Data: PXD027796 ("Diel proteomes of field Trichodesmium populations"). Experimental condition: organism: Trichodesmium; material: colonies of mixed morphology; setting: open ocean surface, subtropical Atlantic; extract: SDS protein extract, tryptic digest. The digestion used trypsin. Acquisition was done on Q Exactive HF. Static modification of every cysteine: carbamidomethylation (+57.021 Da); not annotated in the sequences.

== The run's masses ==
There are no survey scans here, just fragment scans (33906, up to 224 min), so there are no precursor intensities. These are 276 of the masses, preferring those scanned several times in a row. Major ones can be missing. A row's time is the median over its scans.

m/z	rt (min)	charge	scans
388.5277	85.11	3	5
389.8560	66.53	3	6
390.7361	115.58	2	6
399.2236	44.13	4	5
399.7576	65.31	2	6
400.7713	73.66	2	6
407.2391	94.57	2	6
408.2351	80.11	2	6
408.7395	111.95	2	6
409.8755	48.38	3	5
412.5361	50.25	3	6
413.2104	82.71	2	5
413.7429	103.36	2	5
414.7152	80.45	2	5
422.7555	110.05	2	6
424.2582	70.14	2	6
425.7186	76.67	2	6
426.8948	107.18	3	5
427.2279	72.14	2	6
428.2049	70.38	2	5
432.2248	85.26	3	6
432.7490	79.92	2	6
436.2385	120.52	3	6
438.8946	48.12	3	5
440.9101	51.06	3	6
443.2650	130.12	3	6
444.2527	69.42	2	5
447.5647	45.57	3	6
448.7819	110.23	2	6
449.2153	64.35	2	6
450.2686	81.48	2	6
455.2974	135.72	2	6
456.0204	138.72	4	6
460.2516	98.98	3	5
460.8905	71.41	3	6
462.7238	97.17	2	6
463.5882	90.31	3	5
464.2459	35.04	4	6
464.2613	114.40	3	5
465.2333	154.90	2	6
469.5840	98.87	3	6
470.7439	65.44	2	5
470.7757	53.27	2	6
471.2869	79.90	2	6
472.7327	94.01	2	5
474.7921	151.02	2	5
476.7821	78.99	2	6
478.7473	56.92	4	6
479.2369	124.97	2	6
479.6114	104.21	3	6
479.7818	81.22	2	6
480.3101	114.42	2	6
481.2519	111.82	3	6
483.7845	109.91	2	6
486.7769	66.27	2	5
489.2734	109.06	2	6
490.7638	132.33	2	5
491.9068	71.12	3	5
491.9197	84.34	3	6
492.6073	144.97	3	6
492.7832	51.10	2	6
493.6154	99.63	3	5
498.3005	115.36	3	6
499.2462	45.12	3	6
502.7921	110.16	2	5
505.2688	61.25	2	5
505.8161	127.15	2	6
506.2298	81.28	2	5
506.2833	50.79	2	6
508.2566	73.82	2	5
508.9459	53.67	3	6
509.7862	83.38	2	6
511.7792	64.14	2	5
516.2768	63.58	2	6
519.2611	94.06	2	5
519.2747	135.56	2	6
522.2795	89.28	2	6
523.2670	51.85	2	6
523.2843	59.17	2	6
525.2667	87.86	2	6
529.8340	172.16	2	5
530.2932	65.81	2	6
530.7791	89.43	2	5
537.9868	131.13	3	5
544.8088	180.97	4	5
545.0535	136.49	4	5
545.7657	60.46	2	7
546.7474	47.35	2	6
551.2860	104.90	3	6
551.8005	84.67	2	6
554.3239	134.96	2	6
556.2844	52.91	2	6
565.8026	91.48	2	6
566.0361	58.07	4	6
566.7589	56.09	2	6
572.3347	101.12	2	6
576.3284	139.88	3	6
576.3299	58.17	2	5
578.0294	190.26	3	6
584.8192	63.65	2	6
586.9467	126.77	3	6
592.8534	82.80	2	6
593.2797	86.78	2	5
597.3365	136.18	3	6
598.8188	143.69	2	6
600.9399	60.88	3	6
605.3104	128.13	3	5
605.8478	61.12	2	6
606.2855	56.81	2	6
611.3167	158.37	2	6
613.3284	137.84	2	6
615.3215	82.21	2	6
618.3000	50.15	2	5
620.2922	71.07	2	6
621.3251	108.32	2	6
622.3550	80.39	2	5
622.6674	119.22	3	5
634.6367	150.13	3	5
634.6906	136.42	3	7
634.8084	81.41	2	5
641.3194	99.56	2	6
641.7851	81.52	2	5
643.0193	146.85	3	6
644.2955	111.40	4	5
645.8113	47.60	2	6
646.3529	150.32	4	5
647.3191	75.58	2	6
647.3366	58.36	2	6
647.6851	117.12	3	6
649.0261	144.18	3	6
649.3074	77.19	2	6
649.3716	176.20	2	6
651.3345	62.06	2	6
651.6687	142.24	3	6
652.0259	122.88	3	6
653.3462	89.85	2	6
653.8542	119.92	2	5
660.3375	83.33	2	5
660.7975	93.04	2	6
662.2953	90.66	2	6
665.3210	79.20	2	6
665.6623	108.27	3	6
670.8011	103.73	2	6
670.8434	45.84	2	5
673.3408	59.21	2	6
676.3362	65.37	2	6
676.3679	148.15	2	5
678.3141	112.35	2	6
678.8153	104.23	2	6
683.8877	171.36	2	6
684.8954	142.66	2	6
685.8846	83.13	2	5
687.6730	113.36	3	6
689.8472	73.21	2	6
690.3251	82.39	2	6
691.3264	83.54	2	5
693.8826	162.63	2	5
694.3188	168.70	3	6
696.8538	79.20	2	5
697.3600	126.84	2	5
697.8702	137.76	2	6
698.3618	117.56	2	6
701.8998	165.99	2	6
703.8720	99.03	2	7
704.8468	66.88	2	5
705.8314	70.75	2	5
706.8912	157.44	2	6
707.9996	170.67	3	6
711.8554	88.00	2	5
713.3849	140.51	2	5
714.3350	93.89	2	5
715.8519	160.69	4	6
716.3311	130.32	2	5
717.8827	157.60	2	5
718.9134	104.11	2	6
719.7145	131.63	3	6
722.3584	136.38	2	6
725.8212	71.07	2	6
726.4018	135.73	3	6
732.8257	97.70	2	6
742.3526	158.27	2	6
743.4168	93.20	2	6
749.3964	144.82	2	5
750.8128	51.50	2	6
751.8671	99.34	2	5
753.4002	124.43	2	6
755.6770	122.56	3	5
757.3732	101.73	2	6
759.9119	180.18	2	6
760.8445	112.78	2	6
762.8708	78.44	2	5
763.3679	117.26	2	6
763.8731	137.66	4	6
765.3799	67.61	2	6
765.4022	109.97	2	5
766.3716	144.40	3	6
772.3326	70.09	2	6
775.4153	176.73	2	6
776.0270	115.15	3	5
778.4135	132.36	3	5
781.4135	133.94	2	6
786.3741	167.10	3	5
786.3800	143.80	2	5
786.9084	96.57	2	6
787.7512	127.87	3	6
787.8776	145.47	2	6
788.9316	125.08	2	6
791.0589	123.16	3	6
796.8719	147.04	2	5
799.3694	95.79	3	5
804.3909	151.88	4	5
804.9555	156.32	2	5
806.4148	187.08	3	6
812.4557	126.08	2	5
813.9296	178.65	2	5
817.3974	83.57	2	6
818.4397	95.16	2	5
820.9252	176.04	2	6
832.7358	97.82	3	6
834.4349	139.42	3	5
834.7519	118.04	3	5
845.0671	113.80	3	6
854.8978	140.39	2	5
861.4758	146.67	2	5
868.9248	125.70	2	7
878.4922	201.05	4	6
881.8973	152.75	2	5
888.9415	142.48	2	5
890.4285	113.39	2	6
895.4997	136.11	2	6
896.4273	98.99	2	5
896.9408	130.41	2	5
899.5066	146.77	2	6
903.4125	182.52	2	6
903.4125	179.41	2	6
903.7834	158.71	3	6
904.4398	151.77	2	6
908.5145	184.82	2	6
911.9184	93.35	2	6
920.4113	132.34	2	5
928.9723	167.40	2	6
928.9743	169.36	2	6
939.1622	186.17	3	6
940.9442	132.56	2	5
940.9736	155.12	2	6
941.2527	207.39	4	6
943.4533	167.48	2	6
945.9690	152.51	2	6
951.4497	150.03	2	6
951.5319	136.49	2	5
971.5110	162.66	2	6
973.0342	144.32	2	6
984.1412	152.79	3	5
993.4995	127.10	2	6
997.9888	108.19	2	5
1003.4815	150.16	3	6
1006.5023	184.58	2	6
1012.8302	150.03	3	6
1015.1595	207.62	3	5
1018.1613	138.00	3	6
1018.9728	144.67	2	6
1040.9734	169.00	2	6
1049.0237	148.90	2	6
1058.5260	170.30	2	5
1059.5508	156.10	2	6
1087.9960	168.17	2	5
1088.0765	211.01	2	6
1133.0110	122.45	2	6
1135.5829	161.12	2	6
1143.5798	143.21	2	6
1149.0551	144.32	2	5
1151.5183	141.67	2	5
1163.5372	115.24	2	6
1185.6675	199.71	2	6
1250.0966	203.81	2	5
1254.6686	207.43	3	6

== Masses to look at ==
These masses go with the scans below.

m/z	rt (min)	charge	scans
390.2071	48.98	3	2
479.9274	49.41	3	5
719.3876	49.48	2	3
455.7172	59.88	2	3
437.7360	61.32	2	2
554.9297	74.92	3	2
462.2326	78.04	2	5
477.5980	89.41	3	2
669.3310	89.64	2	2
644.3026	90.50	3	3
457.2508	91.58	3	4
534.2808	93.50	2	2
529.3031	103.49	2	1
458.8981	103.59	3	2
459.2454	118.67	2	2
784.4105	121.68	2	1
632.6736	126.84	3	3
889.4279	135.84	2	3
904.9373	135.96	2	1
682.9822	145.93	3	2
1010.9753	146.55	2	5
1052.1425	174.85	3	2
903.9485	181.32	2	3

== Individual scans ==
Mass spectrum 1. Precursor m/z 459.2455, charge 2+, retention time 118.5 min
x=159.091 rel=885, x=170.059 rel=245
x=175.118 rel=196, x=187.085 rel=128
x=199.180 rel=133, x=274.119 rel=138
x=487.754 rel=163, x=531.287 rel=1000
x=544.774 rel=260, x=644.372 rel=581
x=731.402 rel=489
Sequence: WSLLDQR - favoured / WSIGGIER - outside chance
The fragments do not clearly separate these candidates.
Fragment assignments, assuming the first: 159.091: imm. W, 175.118: y1, 274.119: b2, 531.287: y4, 644.372: y5, 731.402: y6

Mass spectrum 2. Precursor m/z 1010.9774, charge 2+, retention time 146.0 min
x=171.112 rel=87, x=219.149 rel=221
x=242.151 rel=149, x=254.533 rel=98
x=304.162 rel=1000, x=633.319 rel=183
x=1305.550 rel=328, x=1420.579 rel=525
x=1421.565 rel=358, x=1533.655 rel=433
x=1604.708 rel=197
Sequence: no confident match

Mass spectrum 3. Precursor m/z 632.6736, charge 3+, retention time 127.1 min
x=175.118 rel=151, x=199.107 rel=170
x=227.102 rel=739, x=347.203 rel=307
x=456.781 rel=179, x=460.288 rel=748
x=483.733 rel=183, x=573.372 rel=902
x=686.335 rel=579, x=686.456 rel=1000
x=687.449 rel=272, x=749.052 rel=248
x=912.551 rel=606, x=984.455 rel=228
Sequence: AKLEEDPSNPELILTAR - probable
Fragment assignments: 175.118: y1, 199.107: internal PE-CO, 227.102: internal PE, 347.203: y3, 456.781: y8²⁺, 460.288: y4, 483.733: b9-H2O²⁺, 573.372: y5, 686.335: b6, 686.456: y6, 912.551: y8, 984.455: b9

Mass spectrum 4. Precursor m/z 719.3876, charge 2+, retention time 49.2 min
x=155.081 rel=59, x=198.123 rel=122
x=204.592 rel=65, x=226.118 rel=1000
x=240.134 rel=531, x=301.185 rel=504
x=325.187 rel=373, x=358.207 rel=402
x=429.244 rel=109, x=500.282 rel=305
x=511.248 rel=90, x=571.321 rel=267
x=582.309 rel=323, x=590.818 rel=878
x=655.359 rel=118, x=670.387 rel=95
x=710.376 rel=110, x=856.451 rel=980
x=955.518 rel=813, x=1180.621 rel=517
Sequence: EKPQVGEVAAAGPGK - secure
Fragment assignments: 155.081: internal GP, 198.123: internal PQ-CO, 226.118: internal PQ, 240.134: b2-H2O, 301.185: y3, 325.187: internal PQV, 358.207: y4, 429.244: y5, 500.282: y6, 511.248: internal PQVGE, 571.321: y7, 582.309: y13-NH3²⁺, 590.818: y13²⁺, 670.387: y8, 710.376: precursor-H2O²⁺, 856.451: y10, 955.518: y11, 1180.621: y13

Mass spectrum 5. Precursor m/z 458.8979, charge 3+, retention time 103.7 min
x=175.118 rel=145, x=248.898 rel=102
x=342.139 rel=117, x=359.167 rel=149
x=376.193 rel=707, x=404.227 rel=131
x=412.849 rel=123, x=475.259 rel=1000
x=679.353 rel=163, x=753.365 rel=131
Sequence: KQFYEGFVNSR - secure
Fragment assignments: 175.118: y1, 359.167: y3-NH3, 376.193: y3, 404.227: b3, 475.259: y4, 679.353: y6, 753.365: b6

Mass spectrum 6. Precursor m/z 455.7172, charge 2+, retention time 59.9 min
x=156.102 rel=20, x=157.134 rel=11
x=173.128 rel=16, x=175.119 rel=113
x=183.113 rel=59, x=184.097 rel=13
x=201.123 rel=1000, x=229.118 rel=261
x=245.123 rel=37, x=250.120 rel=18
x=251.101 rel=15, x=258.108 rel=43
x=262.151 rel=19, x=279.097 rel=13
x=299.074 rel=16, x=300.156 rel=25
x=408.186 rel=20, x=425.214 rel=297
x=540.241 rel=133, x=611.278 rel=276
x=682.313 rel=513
Sequence: DLAADYSR - secure
Fragment assignments: 175.119: y1, 201.123: a2, 229.118: b2, 245.123: y2-NH3, 251.101: internal YS, 258.108: internal AAD, 262.151: y2, 279.097: internal DY, 300.156: b3, 408.186: y3-NH3, 425.214: y3, 540.241: y4, 611.278: y5, 682.313: y6

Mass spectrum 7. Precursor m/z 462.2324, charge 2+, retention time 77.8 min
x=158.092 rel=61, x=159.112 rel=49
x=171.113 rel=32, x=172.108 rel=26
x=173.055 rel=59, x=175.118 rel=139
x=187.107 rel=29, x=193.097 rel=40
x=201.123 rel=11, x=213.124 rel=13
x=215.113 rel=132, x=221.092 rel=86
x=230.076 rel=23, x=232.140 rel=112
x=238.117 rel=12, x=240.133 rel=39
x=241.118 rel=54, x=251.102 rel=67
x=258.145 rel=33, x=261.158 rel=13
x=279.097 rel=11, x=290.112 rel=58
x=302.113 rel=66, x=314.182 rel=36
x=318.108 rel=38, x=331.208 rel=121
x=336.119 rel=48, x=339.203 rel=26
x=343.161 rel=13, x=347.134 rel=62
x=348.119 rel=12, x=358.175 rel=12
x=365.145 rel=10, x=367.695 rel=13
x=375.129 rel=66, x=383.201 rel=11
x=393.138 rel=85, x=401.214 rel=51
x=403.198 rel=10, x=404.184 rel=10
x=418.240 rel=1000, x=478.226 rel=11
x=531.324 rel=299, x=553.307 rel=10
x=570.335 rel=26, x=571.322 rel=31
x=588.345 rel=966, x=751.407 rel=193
Sequence: GDYGISVGR - secure
Fragment assignments: 158.092: y1-NH3, 159.112: internal SV-CO, 171.113: internal GI, 173.055: b2, 175.118: y1, 187.107: internal SV, 193.097: internal YG-CO, 201.123: internal IS, 215.113: y2-NH3, 221.092: internal YG, 232.140: y2, 240.133: internal GIS-H2O, 251.102: internal DY-CO, 258.145: internal GIS, 279.097: internal DY, 314.182: y3-NH3, 318.108: b3-H2O, 331.208: y3, 336.119: b3, 365.145: a4, 367.695: y7-NH3²⁺, 375.129: b4-H2O, 393.138: b4, 401.214: y4-NH3, 418.240: y4, 531.324: y5, 570.335: y6-H2O, 571.322: y6-NH3, 588.345: y6, 751.407: y7

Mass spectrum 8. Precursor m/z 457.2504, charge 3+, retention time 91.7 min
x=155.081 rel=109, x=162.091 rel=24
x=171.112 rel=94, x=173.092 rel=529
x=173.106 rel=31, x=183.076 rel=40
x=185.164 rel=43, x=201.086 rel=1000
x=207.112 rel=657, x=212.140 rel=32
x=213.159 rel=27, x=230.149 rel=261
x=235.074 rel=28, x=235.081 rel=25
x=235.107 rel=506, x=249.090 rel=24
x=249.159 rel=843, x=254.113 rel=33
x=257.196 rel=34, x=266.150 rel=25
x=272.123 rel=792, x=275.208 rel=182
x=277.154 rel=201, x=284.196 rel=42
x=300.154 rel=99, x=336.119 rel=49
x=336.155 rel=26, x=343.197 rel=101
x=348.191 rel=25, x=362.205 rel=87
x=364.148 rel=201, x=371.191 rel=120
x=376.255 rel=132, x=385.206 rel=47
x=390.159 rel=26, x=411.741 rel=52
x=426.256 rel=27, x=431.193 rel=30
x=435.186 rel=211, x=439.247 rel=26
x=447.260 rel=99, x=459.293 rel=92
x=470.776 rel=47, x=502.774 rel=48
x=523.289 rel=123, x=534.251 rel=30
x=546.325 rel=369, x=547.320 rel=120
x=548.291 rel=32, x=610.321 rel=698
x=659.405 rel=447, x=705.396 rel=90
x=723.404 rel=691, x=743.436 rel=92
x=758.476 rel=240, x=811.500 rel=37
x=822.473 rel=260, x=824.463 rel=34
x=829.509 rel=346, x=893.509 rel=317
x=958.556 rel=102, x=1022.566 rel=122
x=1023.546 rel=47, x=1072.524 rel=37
Sequence: IYAEAVLSM(+15.99)TKK - secure
Fragment assignments: 249.159: a2, 254.113: internal AEA-H2O, 257.196: y2-H2O, 272.123: internal AEA, 275.208: y2, 277.154: b2, 284.196: internal AVL, 300.154: internal EAV, 336.119: internal SM(+15.99)T, 348.191: b3, 362.205: y6²⁺, 364.148: internal YAE, 371.191: internal AEAV, 376.255: y3, 411.741: y7²⁺, 435.186: internal YAEA, 447.260: y8²⁺, 459.293: y4-CH4SO, 502.774: y9-H2O²⁺, 523.289: y4, 546.325: y5-CH4SO, 610.321: y5, 659.405: y6-CH4SO, 705.396: y6-H2O, 723.404: y6, 758.476: y7-CH4SO, 822.473: y7, 829.509: y8-CH4SO, 893.509: y8, 958.556: y9-CH4SO

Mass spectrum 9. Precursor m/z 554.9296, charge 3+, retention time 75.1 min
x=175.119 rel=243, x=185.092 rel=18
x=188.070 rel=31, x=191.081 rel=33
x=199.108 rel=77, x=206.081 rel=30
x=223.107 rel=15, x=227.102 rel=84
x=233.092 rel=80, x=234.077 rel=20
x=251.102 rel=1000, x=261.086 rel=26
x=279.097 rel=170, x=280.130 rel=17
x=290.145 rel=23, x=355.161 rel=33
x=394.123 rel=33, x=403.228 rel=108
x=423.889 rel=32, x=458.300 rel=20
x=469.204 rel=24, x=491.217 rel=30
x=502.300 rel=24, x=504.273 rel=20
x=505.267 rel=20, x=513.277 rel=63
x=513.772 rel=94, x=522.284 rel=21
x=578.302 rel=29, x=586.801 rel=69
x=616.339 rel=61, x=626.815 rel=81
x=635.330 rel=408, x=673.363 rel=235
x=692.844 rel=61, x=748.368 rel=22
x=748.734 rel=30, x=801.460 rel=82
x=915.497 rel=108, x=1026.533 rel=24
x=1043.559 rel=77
Sequence: DYDPEQNKGNVLDR - secure
Fragment assignments: 175.119: y1, 199.108: internal PE-CO, 227.102: internal PE, 251.102: a2, 261.086: b2-H2O, 279.097: b2, 290.145: y2, 355.161: internal PEQ, 394.123: b3, 403.228: y3, 423.889: y11³⁺, 469.204: internal PEQN, 502.300: y4, 513.277: y9-H2O²⁺, 513.772: y9-NH3²⁺, 522.284: y9²⁺, 586.801: y10²⁺, 616.339: y5, 626.815: y11-NH3²⁺, 635.330: y11²⁺, 673.363: y6, 692.844: y12²⁺, 801.460: y7, 915.497: y8, 1026.533: y9-NH3, 1043.559: y9

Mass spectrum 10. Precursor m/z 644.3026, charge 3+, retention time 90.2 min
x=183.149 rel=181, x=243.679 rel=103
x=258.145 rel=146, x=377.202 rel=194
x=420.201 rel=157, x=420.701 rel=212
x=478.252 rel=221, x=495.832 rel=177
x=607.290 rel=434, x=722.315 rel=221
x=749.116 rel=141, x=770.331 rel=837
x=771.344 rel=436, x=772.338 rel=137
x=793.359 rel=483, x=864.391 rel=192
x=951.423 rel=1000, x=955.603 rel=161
Sequence: FKEDSYPISAADETTQ(+0.98)K - probable
Fragment assignments: 258.145: y2-H2O, 377.202: y3, 478.252: y4, 607.290: y5, 722.315: y6, 770.331: b6, 793.359: y7, 864.391: y8, 951.423: y9

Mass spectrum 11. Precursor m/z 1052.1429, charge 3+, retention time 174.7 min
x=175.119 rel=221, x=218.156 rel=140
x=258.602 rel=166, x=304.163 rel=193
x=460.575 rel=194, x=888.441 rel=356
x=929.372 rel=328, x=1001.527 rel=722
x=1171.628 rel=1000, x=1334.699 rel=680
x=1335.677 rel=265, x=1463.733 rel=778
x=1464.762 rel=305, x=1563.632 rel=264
Sequence: DTDRDYYM(+15.99)SAEEAKEYGLIDQVIEER - probable
Fragment assignments: 175.119: y1, 304.163: y2, 888.441: y7, 929.372: b7, 1001.527: y8, 1171.628: y10, 1334.699: y11, 1463.733: y12

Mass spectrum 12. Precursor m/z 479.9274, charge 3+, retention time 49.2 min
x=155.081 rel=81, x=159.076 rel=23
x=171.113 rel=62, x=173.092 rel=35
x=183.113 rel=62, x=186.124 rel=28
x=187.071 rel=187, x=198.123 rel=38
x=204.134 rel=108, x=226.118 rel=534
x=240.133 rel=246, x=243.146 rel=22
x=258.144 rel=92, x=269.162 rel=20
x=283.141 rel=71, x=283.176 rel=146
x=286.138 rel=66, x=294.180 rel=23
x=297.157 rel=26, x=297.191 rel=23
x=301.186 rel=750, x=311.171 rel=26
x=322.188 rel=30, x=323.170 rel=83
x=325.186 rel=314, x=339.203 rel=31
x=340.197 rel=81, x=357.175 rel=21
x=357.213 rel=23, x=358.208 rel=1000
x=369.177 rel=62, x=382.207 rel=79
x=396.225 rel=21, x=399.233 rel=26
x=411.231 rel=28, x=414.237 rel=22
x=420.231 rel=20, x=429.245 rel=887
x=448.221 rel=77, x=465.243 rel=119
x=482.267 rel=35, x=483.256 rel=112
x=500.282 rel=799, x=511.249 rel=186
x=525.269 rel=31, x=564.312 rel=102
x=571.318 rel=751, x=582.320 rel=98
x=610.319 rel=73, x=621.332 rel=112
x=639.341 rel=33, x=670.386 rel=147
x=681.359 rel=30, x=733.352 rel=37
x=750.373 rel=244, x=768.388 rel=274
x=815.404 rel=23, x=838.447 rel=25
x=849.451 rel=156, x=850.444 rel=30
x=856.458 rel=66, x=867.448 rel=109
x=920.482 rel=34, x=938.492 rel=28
Same neutral mass as scan 4, at another charge and at about the same time. Recurring here: that scan's y3, y4, y5, y6, y7, y8 and y10.
Sequence: EKPQVGEVAAAGPGK - secure
Fragment assignments: 155.081: internal GP, 159.076: internal GE-CO, 171.113: internal VA, 186.124: y2-H2O, 187.071: internal GE, 198.123: internal PQ-CO, 204.134: y2, 226.118: internal PQ, 240.133: b2-H2O, 258.144: b2, 283.141: internal AGPG, 283.176: y3-H2O, 286.138: internal VGE, 297.157: internal AAGP, 301.186: y3, 311.171: b6-H2O²⁺, 325.186: internal PQV, 340.197: y4-H2O, 357.175: internal GEVA, 358.208: y4, 382.207: internal PQVG, 429.245: y5, 465.243: b4-H2O, 483.256: b4, 500.282: y6, 511.249: internal PQVGE, 564.312: b5-H2O, 571.318: y7, 582.320: b5, 610.319: internal PQVGEV, 621.332: b6-H2O, 639.341: b6, 670.386: y8, 750.373: b7-H2O, 768.388: b7, 838.447: y10-H2O, 849.451: b8-H2O, 856.458: y10, 867.448: b8, 920.482: b9-H2O, 938.492: b9

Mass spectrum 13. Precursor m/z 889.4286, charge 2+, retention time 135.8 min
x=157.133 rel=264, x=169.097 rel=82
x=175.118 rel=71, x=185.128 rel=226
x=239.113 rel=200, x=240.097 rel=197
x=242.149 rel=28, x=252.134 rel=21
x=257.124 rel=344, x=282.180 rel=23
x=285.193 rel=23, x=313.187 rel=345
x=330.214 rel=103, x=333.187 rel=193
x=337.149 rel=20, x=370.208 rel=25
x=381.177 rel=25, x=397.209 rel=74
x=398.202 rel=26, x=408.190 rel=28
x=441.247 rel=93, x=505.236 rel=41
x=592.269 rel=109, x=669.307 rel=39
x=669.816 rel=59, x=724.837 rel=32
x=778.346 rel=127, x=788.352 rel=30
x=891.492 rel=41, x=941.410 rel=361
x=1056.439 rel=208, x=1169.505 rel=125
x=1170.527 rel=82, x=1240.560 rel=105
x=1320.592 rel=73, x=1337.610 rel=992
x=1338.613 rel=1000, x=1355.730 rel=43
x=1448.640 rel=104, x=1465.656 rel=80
Sequence: AIQQPALDYWSGDSAR - secure
Fragment assignments: 157.133: a2, 169.097: internal PA, 175.118: y1, 185.128: b2, 242.149: internal IQ, 257.124: internal QQ, 282.180: internal PAL, 285.193: a3, 313.187: b3, 333.187: y3, 370.208: internal IQQ, 397.209: internal PALD, 441.247: b4, 505.236: y5, 592.269: y6, 669.307: y12²⁺, 778.346: y7, 941.410: y8, 1056.439: y9, 1240.560: y11, 1320.592: y12-NH3, 1337.610: y12, 1338.613: y12 isotope, 1448.640: y13-NH3, 1465.656: y13

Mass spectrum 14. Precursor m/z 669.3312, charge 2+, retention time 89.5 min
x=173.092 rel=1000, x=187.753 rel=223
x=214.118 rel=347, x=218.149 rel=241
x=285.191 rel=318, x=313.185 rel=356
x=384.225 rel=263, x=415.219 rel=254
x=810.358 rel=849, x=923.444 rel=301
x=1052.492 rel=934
Sequence: TAIELPENTEAK with a sodium ion in place of a proton (+21.982 Da); the site is not settled - uncertain
Fragment assignments: 173.092: b2, 218.149: y2, 415.219: b4, 810.358: y7, 923.444: y8, 1052.492: y9

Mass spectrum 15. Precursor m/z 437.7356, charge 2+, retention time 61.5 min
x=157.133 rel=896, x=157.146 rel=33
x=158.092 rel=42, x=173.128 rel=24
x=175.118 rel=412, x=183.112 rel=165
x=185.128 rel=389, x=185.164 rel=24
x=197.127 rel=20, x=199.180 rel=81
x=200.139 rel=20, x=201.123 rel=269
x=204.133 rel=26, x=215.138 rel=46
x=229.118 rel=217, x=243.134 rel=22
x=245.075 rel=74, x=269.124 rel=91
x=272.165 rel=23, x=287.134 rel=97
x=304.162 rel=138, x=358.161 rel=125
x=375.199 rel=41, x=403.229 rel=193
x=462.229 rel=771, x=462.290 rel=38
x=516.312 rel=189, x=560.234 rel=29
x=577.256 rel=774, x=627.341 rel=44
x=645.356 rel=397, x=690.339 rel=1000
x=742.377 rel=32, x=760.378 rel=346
Sequence: no peptide assigned

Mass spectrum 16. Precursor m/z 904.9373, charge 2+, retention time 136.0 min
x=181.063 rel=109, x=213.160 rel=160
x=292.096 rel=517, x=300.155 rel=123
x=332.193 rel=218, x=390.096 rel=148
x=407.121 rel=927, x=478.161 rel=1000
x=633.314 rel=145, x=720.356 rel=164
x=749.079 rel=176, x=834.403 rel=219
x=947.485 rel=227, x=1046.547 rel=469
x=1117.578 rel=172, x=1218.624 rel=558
Sequence: M(+31.99)QDAITAVINSSDVQGK - probable
Fragment assignments: 213.160: internal VI, 292.096: b2, 300.155: internal DAI, 332.193: y3, 390.096: b3-NH3, 407.121: b3, 478.161: b4, 633.314: y6, 720.356: y7, 834.403: y8, 947.485: y9, 1046.547: y10, 1117.578: y11, 1218.624: y12

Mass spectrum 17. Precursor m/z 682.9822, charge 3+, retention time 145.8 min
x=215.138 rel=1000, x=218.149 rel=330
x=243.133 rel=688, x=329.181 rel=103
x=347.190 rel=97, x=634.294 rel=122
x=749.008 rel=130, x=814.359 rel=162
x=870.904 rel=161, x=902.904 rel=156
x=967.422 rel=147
Sequence: not identified

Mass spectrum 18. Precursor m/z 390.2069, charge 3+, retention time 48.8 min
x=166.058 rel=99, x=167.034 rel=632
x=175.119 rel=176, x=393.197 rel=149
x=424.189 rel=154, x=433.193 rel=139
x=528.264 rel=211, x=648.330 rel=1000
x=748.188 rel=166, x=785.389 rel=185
Sequence: IGVNHGSLSER - probable
Fragment assignments: 175.119: y1, 393.197: y7²⁺, 528.264: y10²⁺, 648.330: y6, 785.389: y7

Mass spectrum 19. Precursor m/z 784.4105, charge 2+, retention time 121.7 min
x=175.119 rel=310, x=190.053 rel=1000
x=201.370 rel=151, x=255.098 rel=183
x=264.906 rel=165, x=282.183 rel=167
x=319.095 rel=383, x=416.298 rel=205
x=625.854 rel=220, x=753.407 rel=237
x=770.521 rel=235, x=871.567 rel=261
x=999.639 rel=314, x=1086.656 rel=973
Sequence: (+42.01)-M(+15.99)EYSQTQLLLKR - secure
Fragment assignments: 175.119: y1, 190.053: b1, 255.098: b2-CH4SO, 319.095: b2, 416.298: y3, 770.521: y6, 871.567: y7, 999.639: y8, 1086.656: y9

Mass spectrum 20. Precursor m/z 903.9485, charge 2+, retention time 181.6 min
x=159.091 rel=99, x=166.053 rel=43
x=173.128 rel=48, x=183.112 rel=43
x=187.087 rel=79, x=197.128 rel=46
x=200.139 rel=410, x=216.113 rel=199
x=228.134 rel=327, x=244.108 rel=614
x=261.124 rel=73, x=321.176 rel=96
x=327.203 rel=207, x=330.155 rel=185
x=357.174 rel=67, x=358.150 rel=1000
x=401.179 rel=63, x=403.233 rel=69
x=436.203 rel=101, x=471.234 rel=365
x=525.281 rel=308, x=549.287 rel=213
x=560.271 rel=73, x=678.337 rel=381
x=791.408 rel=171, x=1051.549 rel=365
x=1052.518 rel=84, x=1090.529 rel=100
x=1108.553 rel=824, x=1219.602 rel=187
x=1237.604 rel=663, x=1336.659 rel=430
Sequence: GWNLVEGPYIELDSSK - secure
Fragment assignments: 159.091: imm. W, 200.139: internal NL-CO, 216.113: a2, 228.134: internal NL, 244.108: b2, 261.124: internal PY, 321.176: y3, 327.203: internal NLV, 330.155: a3, 358.150: b3, 436.203: y4, 471.234: b4, 549.287: y5, 678.337: y6, 791.408: y7, 1090.529: y10-H2O, 1108.553: y10, 1237.604: y11, 1336.659: y12

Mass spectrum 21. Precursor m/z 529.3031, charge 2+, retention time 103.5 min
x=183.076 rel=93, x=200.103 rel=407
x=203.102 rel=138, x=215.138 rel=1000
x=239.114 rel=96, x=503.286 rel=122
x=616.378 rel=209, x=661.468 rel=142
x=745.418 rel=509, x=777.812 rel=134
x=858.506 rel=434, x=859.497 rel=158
Sequence: AQLELTQVR - probable
Fragment assignments: 183.076: b2-NH3, 200.103: b2, 215.138: internal LT, 503.286: y4, 616.378: y5, 745.418: y6, 858.506: y7

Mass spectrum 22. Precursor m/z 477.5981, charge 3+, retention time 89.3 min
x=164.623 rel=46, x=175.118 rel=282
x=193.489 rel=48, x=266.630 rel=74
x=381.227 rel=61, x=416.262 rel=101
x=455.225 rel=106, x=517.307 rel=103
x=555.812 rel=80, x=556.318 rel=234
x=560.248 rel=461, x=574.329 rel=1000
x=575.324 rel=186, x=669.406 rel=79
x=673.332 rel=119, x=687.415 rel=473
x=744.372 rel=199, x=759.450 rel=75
Sequence: KE(+14.02)QCLALGTQLR - favoured / K(+14.02)EQCLALGTQLR - outside chance
The fragments leave the site open.
Fragment assignments, assuming the first: 175.118: y1, 416.262: y3, 517.307: y4, 556.318: y5-H2O, 560.248: b4, 574.329: y5, 669.406: y6-H2O, 673.332: b5, 687.415: y6, 744.372: b6

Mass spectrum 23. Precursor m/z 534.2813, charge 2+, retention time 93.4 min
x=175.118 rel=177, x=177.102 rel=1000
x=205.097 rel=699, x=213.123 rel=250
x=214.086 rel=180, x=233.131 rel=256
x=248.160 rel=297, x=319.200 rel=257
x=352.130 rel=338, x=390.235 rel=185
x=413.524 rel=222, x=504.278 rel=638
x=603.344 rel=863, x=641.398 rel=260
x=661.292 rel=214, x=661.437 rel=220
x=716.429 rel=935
Sequence: GFM(+15.99)IVNAATK - secure
Fragment assignments: 177.102: a2, 205.097: b2, 248.160: y2, 319.200: y3, 352.130: b3, 390.235: y4, 504.278: y5, 603.344: y6, 716.429: y7

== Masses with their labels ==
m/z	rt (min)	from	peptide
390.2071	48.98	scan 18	IGVNHGSLSER
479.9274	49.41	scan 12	EKPQVGEVAAAGPGK
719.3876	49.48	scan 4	EKPQVGEVAAAGPGK
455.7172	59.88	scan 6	DLAADYSR
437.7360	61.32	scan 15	unlabelled
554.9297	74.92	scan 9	DYDPEQNKGNVLDR
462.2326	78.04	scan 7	GDYGISVGR
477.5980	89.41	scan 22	KE(+14.02)QCLALGTQLR (site uncertain)
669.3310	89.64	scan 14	TAIELPENTEAK, carrying a sodium ion in place of a proton (+21.982 Da) at an undetermined site (only a guess)
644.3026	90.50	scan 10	FKEDSYPISAADETTQ(+0.98)K
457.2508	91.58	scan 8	IYAEAVLSM(+15.99)TKK
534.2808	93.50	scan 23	GFM(+15.99)IVNAATK
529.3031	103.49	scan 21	AQLELTQVR
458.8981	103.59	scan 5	KQFYEGFVNSR
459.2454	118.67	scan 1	WSLLDQR (uncertain)
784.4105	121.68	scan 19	(+42.01)-M(+15.99)EYSQTQLLLKR
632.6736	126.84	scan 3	AKLEEDPSNPELILTAR
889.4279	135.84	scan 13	AIQQPALDYWSGDSAR
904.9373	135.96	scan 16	M(+31.99)QDAITAVINSSDVQGK
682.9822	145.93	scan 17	unlabelled
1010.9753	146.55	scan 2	unlabelled
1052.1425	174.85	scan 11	DTDRDYYM(+15.99)SAEEAKEYGLIDQVIEER
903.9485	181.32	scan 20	GWNLVEGPYIELDSSK